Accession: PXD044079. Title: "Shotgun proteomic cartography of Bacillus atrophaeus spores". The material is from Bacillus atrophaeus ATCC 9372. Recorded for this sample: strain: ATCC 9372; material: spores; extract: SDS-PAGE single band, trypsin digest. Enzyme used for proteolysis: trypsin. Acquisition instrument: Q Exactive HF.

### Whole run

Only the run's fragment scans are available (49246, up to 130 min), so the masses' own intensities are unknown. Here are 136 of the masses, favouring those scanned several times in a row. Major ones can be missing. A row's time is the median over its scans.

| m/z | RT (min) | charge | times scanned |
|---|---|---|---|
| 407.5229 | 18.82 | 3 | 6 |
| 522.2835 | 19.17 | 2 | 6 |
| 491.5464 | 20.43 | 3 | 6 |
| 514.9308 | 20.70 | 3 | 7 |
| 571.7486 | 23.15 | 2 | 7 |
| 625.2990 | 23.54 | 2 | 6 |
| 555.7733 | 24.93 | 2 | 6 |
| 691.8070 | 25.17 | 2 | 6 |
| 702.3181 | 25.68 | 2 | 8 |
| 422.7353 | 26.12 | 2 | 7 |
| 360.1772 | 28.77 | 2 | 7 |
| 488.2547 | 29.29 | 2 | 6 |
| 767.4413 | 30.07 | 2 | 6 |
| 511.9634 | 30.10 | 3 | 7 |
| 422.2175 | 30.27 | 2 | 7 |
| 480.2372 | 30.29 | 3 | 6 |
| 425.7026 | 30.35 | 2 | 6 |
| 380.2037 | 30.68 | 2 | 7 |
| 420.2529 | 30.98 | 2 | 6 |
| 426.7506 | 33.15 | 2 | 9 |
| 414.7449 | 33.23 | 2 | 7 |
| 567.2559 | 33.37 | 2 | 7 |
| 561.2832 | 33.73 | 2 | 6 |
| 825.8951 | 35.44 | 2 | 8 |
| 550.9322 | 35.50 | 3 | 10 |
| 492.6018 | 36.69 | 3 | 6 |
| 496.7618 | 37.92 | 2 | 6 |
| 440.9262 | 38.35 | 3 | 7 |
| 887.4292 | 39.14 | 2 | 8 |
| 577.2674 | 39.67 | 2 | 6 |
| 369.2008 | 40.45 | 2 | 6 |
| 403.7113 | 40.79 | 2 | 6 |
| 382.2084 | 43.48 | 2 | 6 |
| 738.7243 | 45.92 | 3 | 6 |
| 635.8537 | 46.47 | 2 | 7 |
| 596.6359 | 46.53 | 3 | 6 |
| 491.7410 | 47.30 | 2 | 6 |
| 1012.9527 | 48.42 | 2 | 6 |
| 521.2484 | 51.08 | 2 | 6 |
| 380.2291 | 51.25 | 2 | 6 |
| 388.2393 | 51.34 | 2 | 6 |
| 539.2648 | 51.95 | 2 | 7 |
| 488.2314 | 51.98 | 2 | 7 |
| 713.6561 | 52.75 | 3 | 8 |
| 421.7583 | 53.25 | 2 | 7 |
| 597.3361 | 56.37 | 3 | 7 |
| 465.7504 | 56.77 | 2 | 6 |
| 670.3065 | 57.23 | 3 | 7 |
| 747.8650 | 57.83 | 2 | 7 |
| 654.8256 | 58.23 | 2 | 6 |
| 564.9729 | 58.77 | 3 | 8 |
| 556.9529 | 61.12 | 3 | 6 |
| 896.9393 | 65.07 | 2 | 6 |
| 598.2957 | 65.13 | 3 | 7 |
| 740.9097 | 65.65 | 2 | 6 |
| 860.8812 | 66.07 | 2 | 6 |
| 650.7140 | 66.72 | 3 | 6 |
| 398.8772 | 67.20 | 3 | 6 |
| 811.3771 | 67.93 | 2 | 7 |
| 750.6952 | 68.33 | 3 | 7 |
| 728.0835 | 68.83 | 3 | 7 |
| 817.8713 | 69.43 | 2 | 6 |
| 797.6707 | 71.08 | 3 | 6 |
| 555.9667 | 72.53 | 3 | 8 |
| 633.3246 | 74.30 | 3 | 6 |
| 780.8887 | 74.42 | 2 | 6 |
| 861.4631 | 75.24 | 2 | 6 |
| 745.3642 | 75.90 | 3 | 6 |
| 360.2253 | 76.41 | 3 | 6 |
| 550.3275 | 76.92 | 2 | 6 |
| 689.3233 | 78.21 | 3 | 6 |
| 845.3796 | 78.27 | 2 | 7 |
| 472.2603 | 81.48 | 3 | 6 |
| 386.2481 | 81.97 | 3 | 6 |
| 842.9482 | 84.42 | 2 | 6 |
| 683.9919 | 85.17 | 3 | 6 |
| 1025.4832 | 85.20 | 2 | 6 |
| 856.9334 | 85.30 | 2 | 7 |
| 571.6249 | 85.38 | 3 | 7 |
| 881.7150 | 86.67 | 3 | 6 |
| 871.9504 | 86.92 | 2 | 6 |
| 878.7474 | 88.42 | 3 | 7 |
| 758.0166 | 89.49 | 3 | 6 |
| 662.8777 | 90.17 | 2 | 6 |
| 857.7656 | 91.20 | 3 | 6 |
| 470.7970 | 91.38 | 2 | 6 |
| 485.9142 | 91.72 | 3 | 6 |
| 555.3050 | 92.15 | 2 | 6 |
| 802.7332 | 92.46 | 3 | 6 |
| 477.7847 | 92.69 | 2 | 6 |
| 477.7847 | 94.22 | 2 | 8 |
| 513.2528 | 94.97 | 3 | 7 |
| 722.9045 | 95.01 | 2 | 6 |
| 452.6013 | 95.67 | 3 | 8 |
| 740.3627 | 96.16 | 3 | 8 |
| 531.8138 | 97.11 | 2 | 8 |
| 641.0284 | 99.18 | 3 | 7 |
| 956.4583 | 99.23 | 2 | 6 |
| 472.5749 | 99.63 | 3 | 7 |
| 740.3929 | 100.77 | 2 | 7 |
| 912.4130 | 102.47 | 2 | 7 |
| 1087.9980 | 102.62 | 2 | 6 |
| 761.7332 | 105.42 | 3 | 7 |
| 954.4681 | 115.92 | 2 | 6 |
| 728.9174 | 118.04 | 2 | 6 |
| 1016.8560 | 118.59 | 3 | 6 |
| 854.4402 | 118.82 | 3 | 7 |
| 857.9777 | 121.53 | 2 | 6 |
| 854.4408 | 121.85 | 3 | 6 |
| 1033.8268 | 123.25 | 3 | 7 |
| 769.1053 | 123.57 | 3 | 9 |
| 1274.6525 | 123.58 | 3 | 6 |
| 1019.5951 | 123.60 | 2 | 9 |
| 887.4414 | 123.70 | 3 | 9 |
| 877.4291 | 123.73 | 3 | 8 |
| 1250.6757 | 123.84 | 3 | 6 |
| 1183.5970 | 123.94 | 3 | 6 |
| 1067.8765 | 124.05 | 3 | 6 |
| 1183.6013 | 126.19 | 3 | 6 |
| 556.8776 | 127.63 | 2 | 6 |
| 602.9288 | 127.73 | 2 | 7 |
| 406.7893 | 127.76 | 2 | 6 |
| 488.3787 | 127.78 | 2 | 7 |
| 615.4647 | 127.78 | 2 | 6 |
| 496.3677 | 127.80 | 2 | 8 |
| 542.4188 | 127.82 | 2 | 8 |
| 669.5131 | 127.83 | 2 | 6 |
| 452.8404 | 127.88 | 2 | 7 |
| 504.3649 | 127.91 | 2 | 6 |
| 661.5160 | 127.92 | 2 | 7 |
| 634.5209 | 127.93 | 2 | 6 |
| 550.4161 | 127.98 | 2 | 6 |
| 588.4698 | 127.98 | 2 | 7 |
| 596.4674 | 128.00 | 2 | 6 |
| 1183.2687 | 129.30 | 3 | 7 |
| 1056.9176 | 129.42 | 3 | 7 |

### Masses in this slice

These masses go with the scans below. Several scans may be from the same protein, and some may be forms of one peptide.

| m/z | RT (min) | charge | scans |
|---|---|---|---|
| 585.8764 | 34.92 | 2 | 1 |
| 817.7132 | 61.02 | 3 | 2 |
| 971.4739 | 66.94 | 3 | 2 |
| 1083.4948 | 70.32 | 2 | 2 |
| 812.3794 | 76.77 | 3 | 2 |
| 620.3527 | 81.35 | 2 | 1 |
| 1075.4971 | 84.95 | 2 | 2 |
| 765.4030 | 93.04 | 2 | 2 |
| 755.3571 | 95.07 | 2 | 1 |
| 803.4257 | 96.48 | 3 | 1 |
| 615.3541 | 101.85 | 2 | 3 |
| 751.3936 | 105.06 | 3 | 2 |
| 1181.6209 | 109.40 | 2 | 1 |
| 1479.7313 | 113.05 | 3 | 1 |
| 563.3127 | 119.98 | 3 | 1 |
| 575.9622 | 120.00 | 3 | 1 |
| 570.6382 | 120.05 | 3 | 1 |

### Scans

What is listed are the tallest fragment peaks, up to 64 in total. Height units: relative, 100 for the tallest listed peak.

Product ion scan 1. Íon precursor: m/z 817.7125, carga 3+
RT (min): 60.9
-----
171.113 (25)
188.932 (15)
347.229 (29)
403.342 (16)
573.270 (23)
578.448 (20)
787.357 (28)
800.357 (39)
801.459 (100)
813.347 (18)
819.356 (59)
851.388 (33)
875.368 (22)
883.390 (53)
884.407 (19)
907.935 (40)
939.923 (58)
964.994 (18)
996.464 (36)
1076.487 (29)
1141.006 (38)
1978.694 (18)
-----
Best hit: AVEC[Carbamidomethyl]IIQGSNESM[Oxidation]EQGLERER
Estimated probability: 0.90
Protein: Enoyl-CoA hydratase (BATR1942_02825, A0ABN3ZBH4)
Peaks accounted for:
171.113 b2
573.270 b5
787.357 y14-CH4SO^2
819.356 y14^2
851.388 y15-CH4SO^2
883.390 y15^2
907.935 y16-CH4SO^2
939.923 y16^2
996.464 y17^2
1076.487 y18^2
1141.006 y19^2

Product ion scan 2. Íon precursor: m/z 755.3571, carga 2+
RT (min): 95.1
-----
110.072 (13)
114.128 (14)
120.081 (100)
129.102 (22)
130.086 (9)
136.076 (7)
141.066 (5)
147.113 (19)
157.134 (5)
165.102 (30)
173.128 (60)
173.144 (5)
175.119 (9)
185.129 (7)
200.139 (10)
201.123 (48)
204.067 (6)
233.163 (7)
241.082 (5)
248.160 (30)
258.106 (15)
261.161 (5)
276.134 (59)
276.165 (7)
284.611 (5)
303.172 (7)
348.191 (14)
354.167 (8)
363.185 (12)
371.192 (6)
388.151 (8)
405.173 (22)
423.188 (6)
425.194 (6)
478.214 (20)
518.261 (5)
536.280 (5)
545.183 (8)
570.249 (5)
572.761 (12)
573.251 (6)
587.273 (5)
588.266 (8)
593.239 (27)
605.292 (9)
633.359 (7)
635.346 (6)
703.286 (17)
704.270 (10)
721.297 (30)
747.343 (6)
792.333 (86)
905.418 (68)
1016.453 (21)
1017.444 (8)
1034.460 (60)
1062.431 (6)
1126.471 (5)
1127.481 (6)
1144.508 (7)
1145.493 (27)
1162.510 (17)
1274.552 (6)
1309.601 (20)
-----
Best hit: SLFQELAQDDDTK
Estimated probability: 0.99
Protein: Enoyl-CoA hydratase (BATR1942_02825, A0ABN3ZBH4)
Peaks accounted for:
120.081 imm(F)
129.102 y1-H2O
130.086 y1-NH3
147.113 y1
157.134 int(LA-CO)
173.128 a2
185.129 int(LA)
201.123 b2
233.163 int(LF-CO)
248.160 y2
258.106 int(QE)
261.161 int(LF)
276.134 int(FQ)
348.191 b3
363.185 y3
371.192 int(QEL)
405.173 int(FQE)
478.214 y4
518.261 int(LFQE)
572.761 y10-H2O^2
573.251 y10-NH3^2
588.266 b5-NH3
593.239 y5
605.292 b5
703.286 y6-H2O
704.270 y6-NH3
721.297 y6
792.333 y7
905.418 y8
1016.453 y9-H2O
1017.444 y9-NH3
1034.460 y9
1144.508 y10-H2O
1145.493 y10-NH3
1162.510 y10

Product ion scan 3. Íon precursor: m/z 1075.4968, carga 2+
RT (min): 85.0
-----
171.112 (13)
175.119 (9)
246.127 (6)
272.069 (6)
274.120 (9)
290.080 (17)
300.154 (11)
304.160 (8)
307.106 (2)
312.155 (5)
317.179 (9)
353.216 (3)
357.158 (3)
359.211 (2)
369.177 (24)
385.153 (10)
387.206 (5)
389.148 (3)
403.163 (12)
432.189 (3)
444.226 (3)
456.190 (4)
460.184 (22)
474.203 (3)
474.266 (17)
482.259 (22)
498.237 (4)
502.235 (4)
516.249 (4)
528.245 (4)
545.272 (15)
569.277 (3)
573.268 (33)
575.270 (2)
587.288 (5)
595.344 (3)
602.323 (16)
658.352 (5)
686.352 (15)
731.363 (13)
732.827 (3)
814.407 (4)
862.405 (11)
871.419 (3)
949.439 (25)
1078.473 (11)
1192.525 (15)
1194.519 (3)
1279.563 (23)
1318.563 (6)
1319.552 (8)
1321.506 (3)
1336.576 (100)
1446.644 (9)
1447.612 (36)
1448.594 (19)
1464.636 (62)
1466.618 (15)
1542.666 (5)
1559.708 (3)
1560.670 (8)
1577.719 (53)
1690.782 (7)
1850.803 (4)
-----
Relative to scan 1, this peptide measures about 301.14 Da lighter. Shared peaks include scan 1's b2 and b5. Moved by the same mass, divided by the ion's charge: scan 1's y15^2 to 732.827 (y13^2 here).
Best hit: AVEC[Carbamidomethyl]IIQGSNESMEQGLER
Estimated probability: 0.99
Protein: Enoyl-CoA hydratase (BATR1942_02825, A0ABN3ZBH4)
Peaks accounted for:
171.112 b2
175.119 y1
246.127 int(C[Carbamidomethyl]I-CO)
272.069 int(EC[Carbamidomethyl]-H2O)
274.120 int(C[Carbamidomethyl]I)
290.080 int(EC[Carbamidomethyl])
300.154 b3
304.160 y2
385.153 int(EC[Carbamidomethyl]I-H2O)
387.206 int(C[Carbamidomethyl]II)
389.148 int(VEC[Carbamidomethyl])
403.163 int(EC[Carbamidomethyl]I)
432.189 a4
460.184 b4
474.266 y4
502.235 int(VEC[Carbamidomethyl]I)
516.249 int(EC[Carbamidomethyl]II)
545.272 a5
573.268 b5
602.323 y5
658.352 a6
686.352 b6
731.363 y6
732.827 y13^2
814.407 b7
862.405 y7
949.439 y8
1078.473 y9
1192.525 y10
1279.563 y11
1318.563 y12-H2O
1319.552 y12-NH3
1336.576 y12
1447.612 y13-NH3
1464.636 y13
1559.708 y14-H2O
1577.719 y14
1690.782 y15

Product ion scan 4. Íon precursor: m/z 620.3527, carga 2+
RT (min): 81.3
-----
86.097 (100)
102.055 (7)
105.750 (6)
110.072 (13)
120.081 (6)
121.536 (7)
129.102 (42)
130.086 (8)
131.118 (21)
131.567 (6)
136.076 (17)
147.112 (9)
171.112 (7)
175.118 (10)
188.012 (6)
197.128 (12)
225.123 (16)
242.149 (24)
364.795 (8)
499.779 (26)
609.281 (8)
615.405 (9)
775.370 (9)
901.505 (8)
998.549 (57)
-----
Best hit: IQPGNDIELLK
Estimated probability: 0.85
Protein: o-succinylbenzoate synthase (menC, A0ABM5M0C1)
Peaks accounted for:
86.097 imm(L/I)
102.055 imm(E)
129.102 y1-H2O
130.086 y1-NH3
147.112 y1
225.123 b2-NH3
242.149 b2
499.779 y9^2
615.405 y5
901.505 y8
998.549 y9

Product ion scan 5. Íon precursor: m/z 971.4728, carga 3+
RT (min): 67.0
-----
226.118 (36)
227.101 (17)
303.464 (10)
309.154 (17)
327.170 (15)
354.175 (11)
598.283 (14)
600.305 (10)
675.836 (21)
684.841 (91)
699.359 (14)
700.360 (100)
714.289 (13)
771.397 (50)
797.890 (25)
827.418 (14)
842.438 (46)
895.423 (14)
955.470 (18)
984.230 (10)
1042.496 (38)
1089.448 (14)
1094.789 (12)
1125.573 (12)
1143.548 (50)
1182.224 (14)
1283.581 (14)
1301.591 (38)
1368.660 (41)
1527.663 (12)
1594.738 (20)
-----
Best hit: no reliable match

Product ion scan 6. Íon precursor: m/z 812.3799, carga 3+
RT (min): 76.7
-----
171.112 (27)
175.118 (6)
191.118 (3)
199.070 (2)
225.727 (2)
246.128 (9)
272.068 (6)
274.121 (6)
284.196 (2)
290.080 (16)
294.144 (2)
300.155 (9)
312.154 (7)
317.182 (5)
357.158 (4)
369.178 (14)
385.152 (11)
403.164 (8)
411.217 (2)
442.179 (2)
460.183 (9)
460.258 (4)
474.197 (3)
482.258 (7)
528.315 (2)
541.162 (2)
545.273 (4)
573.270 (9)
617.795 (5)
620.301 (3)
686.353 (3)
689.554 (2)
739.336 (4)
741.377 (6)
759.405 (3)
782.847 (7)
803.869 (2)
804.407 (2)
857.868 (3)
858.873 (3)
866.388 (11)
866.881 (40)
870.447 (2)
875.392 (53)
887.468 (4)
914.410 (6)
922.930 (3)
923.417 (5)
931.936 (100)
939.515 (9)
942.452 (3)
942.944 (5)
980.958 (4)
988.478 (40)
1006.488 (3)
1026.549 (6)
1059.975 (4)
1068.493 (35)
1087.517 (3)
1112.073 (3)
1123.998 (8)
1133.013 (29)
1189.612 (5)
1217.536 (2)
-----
Compared with scan 1, this peptide measures about 16.00 Da lighter. Shared peaks include that scan's b2 and b5. Moved by the same mass, divided by the ion's charge: scan 1's y15^2 to 875.392, y16^2 to 931.936, y17^2 to 988.478, y18^2 to 1068.493, y19^2 to 1133.013.
Best hit: AVEC[Carbamidomethyl]IIQGSNESMEQGLERER
Estimated probability: 0.99
Protein: Enoyl-CoA hydratase (BATR1942_02825, A0ABN3ZBH4)
Peaks accounted for:
171.112 b2
175.118 y1
246.128 int(C[Carbamidomethyl]I-CO)
272.068 int(EC[Carbamidomethyl]-H2O)
274.121 int(C[Carbamidomethyl]I)
290.080 int(EC[Carbamidomethyl])
300.155 b3
385.152 int(EC[Carbamidomethyl]I-H2O)
403.164 int(EC[Carbamidomethyl]I)
442.179 b4-H2O
460.183 b4
460.258 y3
545.273 a5
573.270 b5
617.795 y10^2
686.353 b6
739.336 y12^2
759.405 y6
782.847 y13^2
866.388 y15-H2O^2
866.881 y15-NH3^2
870.447 y7-NH3
875.392 y15^2
887.468 y7
922.930 y16-H2O^2
923.417 y16-NH3^2
931.936 y16^2
988.478 y17^2
1059.975 y18-NH3^2
1068.493 y18^2
1123.998 y19-H2O^2
1133.013 y19^2

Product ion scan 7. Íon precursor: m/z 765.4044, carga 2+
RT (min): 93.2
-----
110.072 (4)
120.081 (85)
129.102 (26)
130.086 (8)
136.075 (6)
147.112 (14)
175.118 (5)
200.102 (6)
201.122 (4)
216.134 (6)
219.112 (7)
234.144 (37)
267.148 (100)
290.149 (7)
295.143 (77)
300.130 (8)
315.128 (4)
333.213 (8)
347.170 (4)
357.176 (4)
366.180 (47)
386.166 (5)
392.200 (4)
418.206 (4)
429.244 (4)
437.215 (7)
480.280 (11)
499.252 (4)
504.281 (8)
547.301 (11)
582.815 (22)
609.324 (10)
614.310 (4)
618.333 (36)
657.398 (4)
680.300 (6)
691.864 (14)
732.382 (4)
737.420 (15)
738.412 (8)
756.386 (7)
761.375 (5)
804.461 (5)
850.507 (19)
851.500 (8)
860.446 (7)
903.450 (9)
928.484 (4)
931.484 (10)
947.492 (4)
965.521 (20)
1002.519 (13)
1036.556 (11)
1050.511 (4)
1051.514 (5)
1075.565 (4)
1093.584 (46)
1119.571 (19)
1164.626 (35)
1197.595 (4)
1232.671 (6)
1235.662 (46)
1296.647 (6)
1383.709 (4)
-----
Best hit: FFAAGADIKEFVSK
Estimated probability: 0.99
Protein: Enoyl-CoA hydratase (BATR1942_02825, A0ABN3ZBH4)
Peaks accounted for:
120.081 imm(F)
129.102 y1-H2O
130.086 y1-NH3
147.112 y1
200.102 int(AAG)
216.134 y2-H2O
219.112 int(FA)
234.144 y2
267.148 a2
290.149 int(FAA)
295.143 b2
315.128 int(AGAD)
333.213 y3
347.170 int(FAAG)
357.176 int(GADI)
366.180 b3
437.215 b4
480.280 y4
504.281 int(KEFV)
547.301 y10^2
582.815 y11^2
609.324 y5
618.333 y12^2
680.300 b7
691.864 y13^2
737.420 y6
756.386 parent-H2O^2
850.507 y7
965.521 y8
1036.556 y9
1050.511 b10
1051.514 b10+i
1075.565 y10-H2O
1093.584 y10
1164.626 y11
1197.595 b11
1235.662 y12
1296.647 b12
1383.709 b13

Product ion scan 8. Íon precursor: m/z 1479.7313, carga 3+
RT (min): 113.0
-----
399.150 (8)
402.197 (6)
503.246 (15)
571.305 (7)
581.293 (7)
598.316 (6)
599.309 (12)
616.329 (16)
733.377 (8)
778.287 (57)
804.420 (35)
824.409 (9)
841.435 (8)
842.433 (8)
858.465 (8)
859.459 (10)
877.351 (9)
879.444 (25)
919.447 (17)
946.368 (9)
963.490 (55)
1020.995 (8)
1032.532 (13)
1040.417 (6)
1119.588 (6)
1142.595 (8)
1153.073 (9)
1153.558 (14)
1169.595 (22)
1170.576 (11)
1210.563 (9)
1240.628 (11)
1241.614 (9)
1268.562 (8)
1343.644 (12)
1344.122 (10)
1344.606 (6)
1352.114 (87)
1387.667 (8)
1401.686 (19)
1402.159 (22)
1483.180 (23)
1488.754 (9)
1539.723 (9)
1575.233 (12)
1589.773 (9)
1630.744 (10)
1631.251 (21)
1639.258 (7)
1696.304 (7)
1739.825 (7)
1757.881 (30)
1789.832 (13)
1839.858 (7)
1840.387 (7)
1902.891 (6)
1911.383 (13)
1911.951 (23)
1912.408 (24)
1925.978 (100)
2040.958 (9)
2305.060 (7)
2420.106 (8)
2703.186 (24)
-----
Best hit: no reliable match

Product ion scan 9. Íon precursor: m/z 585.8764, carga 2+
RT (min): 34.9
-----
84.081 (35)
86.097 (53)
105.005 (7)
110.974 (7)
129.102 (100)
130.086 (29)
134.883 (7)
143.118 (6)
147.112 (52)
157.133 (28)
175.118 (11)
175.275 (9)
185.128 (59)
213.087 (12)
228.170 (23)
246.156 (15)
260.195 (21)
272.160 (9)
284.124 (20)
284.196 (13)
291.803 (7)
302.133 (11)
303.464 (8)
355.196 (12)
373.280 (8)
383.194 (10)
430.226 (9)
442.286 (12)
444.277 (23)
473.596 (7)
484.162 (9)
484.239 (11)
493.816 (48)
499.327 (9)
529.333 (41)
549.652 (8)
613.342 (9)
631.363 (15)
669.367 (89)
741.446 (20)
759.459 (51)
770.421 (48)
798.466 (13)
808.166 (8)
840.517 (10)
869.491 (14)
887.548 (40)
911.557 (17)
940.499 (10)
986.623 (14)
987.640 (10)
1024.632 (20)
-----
Best hit: LAVKKEELLK
Estimated probability: 0.99
Protein: Enoyl-CoA hydratase (BATR1942_02825, A0ABN3ZBH4)
Peaks accounted for:
84.081 imm(K-NH3)
86.097 imm(L/I)
129.102 y1-H2O
130.086 y1-NH3
147.112 y1
157.133 a2
185.128 b2
228.170 int(VK)
260.195 y2
284.196 b3
373.280 y3
444.277 y7^2
493.816 y8^2
529.333 y9^2
631.363 y5
741.446 y6-H2O
759.459 y6
798.466 b7
887.548 y7
911.557 b8
986.623 y8
1024.632 b9

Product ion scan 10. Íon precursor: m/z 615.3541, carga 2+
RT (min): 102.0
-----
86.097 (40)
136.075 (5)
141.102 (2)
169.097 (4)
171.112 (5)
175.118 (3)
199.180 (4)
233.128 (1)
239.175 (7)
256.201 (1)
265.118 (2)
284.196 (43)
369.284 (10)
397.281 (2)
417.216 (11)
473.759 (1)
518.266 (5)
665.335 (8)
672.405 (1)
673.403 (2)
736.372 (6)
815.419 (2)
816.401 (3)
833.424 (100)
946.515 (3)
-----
Best hit: LGLIPAFGGTQR
Estimated probability: 0.99
Protein: Enoyl-CoA hydratase (BATR1942_02825, A0ABN3ZBH4)
Peaks accounted for:
86.097 imm(L/I)
141.102 int(PA-CO)
169.097 int(PA)
171.112 b2
175.118 y1
256.201 a3
284.196 b3
369.284 a4
397.281 b4
417.216 y8^2
473.759 y9^2
518.266 y5
665.335 y6
736.372 y7
815.419 y8-H2O
816.401 y8-NH3
833.424 y8
946.515 y9

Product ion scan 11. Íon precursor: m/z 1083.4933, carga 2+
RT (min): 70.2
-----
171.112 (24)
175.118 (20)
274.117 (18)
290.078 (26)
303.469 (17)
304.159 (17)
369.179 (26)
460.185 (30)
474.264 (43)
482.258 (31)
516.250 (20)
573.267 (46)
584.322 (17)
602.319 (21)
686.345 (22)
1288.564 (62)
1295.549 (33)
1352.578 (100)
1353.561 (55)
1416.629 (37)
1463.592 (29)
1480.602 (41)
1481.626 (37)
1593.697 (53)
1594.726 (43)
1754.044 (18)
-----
Against scan 3, this peptide measures about 15.99 Da heavier. Shared peaks include that scan's b2, b4, b5, b6, y1, y2, y4 and y5. Shifted by that mass: scan 3's y11 to 1295.549, y12 to 1352.578, y13 to 1480.602, y14 to 1593.697.
Best hit: AVEC[Carbamidomethyl]IIQGSNESM[Oxidation]EQGLER
Estimated probability: 0.99
Protein: Enoyl-CoA hydratase (BATR1942_02825, A0ABN3ZBH4)
Peaks accounted for:
171.112 b2
175.118 y1
290.078 int(EC[Carbamidomethyl])
304.159 y2
460.185 b4
474.264 y4
573.267 b5
584.322 y5-H2O
602.319 y5
686.345 b6
1288.564 b12
1295.549 y11
1352.578 y12
1416.629 y13-CH4SO
1463.592 y13-NH3
1480.602 y13
1593.697 y14

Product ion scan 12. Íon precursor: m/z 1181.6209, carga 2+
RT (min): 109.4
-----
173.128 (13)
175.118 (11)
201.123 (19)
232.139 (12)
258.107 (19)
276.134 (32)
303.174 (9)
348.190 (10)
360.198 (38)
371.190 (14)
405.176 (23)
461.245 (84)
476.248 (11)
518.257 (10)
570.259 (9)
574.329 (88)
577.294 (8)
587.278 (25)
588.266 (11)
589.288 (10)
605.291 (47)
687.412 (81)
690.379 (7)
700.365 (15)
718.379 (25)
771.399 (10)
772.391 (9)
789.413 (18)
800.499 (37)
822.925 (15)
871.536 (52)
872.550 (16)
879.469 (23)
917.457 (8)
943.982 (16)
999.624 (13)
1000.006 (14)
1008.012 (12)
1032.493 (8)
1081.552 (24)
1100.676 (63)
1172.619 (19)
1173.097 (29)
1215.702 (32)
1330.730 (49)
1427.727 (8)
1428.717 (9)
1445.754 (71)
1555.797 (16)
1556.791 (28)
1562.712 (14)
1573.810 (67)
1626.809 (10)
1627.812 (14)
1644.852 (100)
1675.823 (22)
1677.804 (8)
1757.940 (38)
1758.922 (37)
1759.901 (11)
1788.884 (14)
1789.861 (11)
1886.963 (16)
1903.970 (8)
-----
Relative to scan 2, this peptide measures about 852.53 Da heavier. Recurring here: that scan's b2, b3 and b5. Shifted by that mass: that scan's y1 to 999.624 (y10 here), y2 to 1100.676 (y11 here), y3 to 1215.702 (y12 here), y4 to 1330.730 (y13 here), y5 to 1445.754 (y14 here).
Best hit: SLFQELAQDDDTKAIIITGAGR
Estimated probability: 0.99
Protein: Enoyl-CoA hydratase (BATR1942_02825, A0ABN3ZBH4)
Peaks accounted for:
173.128 a2
175.118 y1
201.123 b2
232.139 y2
258.107 int(QE)
276.134 int(FQ)
303.174 y3
348.190 b3
360.198 y4
371.190 int(QEL)
405.176 int(FQE)
461.245 y5
476.248 b4
518.257 int(LFQE)
574.329 y6
577.294 a5
587.278 b5-H2O
588.266 b5-NH3
605.291 b5
687.412 y7
690.379 a6
700.365 b6-H2O
718.379 b6
771.399 b7-H2O
772.391 b7-NH3
789.413 b7
800.499 y8
822.925 y16^2
871.536 y9
879.469 y17^2
917.457 b8
943.982 y18^2
999.624 y10
1008.012 y19^2
1032.493 b9
1081.552 y20^2
1100.676 y11
1172.619 parent-H2O^2
1173.097 parent-NH3^2
1215.702 y12
1330.730 y13
1427.727 y14-H2O
1428.717 y14-NH3
1445.754 y14
1555.797 y15-H2O
1556.791 y15-NH3
1562.712 b14
1573.810 y15
1627.812 y16-NH3
1644.852 y16
1675.823 b15
1757.940 y17
1788.884 b16
1886.963 y18

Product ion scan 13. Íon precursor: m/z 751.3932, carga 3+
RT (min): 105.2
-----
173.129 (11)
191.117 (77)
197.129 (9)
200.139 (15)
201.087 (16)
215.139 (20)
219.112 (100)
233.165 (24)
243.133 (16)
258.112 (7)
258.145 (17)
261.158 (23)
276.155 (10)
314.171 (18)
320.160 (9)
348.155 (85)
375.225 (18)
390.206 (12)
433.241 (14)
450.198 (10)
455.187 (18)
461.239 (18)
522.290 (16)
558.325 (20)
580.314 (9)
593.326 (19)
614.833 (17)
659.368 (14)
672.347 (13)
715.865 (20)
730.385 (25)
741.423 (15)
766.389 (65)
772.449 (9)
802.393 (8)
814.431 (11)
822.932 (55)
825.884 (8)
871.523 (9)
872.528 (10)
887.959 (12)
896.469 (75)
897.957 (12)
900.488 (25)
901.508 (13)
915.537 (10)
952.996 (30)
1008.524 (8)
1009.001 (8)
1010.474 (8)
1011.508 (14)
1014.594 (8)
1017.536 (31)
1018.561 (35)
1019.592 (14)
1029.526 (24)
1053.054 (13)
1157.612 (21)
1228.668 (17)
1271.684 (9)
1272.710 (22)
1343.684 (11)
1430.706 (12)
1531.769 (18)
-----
Best hit: FAELFLTSDAKEGIHAFVEK
Estimated probability: 0.99
Protein: Enoyl-CoA hydratase (BATR1942_02825, A0ABN3ZBH4)
Peaks accounted for:
191.117 a2
197.129 int(LT-H2O)
200.139 int(AK)
201.087 int(AE)
215.139 int(LT)
219.112 b2
233.165 int(LF-CO)
243.133 int(EL)
258.145 y2-H2O
261.158 int(LF)
276.155 y2
314.171 int(AEL)
320.160 a3
348.155 b3
375.225 y3
433.241 a4
461.239 b4
522.290 y4
593.326 y5
614.833 y11^2
672.347 y12^2
715.865 y13^2
730.385 y6
766.389 y14^2
814.431 y15-NH3^2
822.932 y15^2
887.959 y16-NH3^2
896.469 y16^2
900.488 y8
952.996 y17^2
1008.524 y18-H2O^2
1009.001 y18-NH3^2
1011.508 y9-H2O
1017.536 y18^2
1029.526 y9
1053.054 y19^2
1157.612 y10
1228.668 y11
1343.684 y12
1430.706 y13
1531.769 y14

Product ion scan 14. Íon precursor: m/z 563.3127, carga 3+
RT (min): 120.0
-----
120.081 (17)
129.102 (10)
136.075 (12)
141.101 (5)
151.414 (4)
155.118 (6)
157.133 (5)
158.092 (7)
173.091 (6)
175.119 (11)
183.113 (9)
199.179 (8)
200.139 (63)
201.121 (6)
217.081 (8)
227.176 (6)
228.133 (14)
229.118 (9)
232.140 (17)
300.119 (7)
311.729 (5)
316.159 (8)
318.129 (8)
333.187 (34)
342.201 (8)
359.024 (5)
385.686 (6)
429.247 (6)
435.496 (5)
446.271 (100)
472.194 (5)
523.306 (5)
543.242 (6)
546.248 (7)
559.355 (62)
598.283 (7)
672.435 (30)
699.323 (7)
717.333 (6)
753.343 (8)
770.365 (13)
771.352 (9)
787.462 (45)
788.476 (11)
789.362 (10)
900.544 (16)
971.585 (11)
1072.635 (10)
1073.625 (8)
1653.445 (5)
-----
Best hit: NITDTATALDLILTGR
Estimated probability: 0.99
Protein: Enoyl-CoA hydratase (BATR1942_02825, A0ABN3ZBH4)
Peaks accounted for:
158.092 y1-NH3
173.091 int(TA)
175.119 y1
199.179 int(LI-CO)
200.139 a2
201.121 int(LD-CO)
217.081 int(TD)
227.176 int(LI)
228.133 b2
229.118 int(LD)
232.140 y2
300.119 int(TDT-H2O)
316.159 y3-NH3
318.129 int(TDT)
333.187 y3
342.201 int(LDL)
429.247 y4-NH3
446.271 y4
559.355 y5
598.283 b6-H2O
672.435 y6
699.323 b7-H2O
717.333 b7
770.365 b8-H2O
771.352 b8-NH3
787.462 y7
900.544 y8
971.585 y9
1072.635 y10

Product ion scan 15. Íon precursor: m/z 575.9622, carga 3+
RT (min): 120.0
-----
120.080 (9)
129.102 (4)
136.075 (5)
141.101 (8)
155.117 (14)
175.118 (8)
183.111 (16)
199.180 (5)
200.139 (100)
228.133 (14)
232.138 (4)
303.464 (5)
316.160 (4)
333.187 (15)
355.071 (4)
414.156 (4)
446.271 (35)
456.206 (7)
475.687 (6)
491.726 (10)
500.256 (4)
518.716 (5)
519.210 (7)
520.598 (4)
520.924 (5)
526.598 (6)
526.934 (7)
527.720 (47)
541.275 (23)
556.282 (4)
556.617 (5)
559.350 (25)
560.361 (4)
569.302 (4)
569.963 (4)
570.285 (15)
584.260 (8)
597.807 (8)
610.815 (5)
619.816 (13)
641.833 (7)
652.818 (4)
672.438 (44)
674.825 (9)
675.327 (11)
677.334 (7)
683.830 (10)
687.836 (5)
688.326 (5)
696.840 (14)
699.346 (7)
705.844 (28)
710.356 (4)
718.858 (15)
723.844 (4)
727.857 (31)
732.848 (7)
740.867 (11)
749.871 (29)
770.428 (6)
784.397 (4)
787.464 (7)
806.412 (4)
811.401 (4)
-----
Against scan 14, this peptide measures about 37.95 Da heavier. The peaks in common include that scan's b2, y1, y2, y3, y4, y5, y6 and y7.
Best hit: NITDTATALDLILTGR plus a calcium ion in place of two protons (+37.947 Da), site not determined
Estimated probability: 0.90
Protein: Enoyl-CoA hydratase (BATR1942_02825, A0ABN3ZBH4)
Peaks accounted for:
175.118 y1
200.139 a2
228.133 b2
232.138 y2
316.160 y3-NH3
333.187 y3
446.271 y4
559.350 y5
570.285 parent-NH3^3
672.438 y6
699.346 y13^2
740.867 y14-H2O^2
749.871 y14^2
787.464 y7
806.412 y15^2

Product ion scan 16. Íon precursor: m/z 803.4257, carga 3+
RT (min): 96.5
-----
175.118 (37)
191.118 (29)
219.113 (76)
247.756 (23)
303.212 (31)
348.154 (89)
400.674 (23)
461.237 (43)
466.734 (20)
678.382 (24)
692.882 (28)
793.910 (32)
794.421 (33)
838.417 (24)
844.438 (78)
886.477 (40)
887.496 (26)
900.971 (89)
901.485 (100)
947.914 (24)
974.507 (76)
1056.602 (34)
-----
Relative to scan 13, this peptide measures about 156.10 Da heavier. Recurring here: that scan's b2, b3 and b4. Shifted by that mass, divided by the ion's charge: that scan's y4 to 678.382 (y5 here), y6 to 886.477 (y7 here), y8 to 1056.602 (y9 here), y11^2 to 692.882 (y12^2 here), y13^2 to 793.910 (y14^2 here).
Best hit: FAELFLTSDAKEGIHAFVEKR
Estimated probability: 0.99
Protein: Enoyl-CoA hydratase (BATR1942_02825, A0ABN3ZBH4)
Peaks accounted for:
175.118 y1
191.118 a2
219.113 b2
303.212 y2
348.154 b3
461.237 b4
678.382 y5
692.882 y12^2
793.910 y14^2
844.438 y15^2
886.477 y7
900.971 y16^2
974.507 y17^2
1056.602 y9

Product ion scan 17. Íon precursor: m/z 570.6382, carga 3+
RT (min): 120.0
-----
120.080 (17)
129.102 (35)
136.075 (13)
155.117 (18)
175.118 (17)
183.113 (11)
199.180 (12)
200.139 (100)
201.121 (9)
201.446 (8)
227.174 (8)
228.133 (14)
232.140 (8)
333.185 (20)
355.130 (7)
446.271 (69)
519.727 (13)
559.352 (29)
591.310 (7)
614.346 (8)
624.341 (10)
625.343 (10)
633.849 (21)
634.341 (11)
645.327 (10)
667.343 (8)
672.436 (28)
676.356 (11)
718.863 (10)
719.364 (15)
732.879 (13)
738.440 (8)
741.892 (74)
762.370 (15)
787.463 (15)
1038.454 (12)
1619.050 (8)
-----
Against scan 14, the neutral mass is about 21.98 Da heavier. The peaks in common include scan 14's b2, y1, y2, y3, y4, y5 and y6.
Best hit: NITDTATALDLILTGR with a sodium ion in place of a proton (+21.982 Da) (unlocalised)
Estimated probability: 0.90
Protein: Enoyl-CoA hydratase (BATR1942_02825, A0ABN3ZBH4)
Peaks accounted for:
175.118 y1
199.180 int(LI-CO)
200.139 a2
227.174 int(LI)
228.133 b2
232.140 y2
333.185 y3
446.271 y4
559.352 y5
625.343 y12-NH3^2
633.849 y12^2
672.436 y6
732.879 y14-H2O^2
741.892 y14^2
1038.454 b10

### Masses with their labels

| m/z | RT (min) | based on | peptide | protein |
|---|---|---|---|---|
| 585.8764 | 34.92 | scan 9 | LAVKKEELLK | Enoyl-CoA hydratase (A0ABN3ZBH4) |
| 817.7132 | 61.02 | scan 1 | AVEC[Carbamidomethyl]IIQGSNESM[Oxidation]EQGLERER | Enoyl-CoA hydratase (A0ABN3ZBH4) |
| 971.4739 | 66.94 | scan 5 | no label | - |
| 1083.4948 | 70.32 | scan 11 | AVEC[Carbamidomethyl]IIQGSNESM[Oxidation]EQGLER | Enoyl-CoA hydratase (A0ABN3ZBH4) |
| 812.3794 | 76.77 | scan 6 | AVEC[Carbamidomethyl]IIQGSNESMEQGLERER | Enoyl-CoA hydratase (A0ABN3ZBH4) |
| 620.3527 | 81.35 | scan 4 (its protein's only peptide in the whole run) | IQPGNDIELLK | menC (rests on one peptide) |
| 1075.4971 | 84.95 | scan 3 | AVEC[Carbamidomethyl]IIQGSNESMEQGLER | Enoyl-CoA hydratase (A0ABN3ZBH4) |
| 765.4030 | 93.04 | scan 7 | FFAAGADIKEFVSK | Enoyl-CoA hydratase (A0ABN3ZBH4) |
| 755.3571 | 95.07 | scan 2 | SLFQELAQDDDTK | Enoyl-CoA hydratase (A0ABN3ZBH4) |
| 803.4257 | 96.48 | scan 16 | FAELFLTSDAKEGIHAFVEKR | Enoyl-CoA hydratase (A0ABN3ZBH4) |
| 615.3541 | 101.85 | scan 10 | LGLIPAFGGTQR | Enoyl-CoA hydratase (A0ABN3ZBH4) |
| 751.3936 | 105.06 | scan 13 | FAELFLTSDAKEGIHAFVEK | Enoyl-CoA hydratase (A0ABN3ZBH4) |
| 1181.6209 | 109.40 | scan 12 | SLFQELAQDDDTKAIIITGAGR | Enoyl-CoA hydratase (A0ABN3ZBH4) |
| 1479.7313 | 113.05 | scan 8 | no label | - |
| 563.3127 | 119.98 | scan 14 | NITDTATALDLILTGR | Enoyl-CoA hydratase (A0ABN3ZBH4) |
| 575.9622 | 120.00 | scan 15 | NITDTATALDLILTGR with a calcium ion in place of two protons (+37.947 Da); the site is not settled | Enoyl-CoA hydratase (A0ABN3ZBH4) |
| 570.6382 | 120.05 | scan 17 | NITDTATALDLILTGR plus a sodium ion in place of a proton (+21.982 Da), site not determined | Enoyl-CoA hydratase (A0ABN3ZBH4) |

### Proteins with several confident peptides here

- Scans 1, 2, 3, 6, 7, 9, 10, 11, 12, 13, 14, 15, 16 and 17: 10 peptides of Enoyl-CoA hydratase (BATR1942_02825, A0ABN3ZBH4). These scans cover residues 37-72, 137-148, 151-166, 181-190, 211-231 and 234-254 of its 261 residues.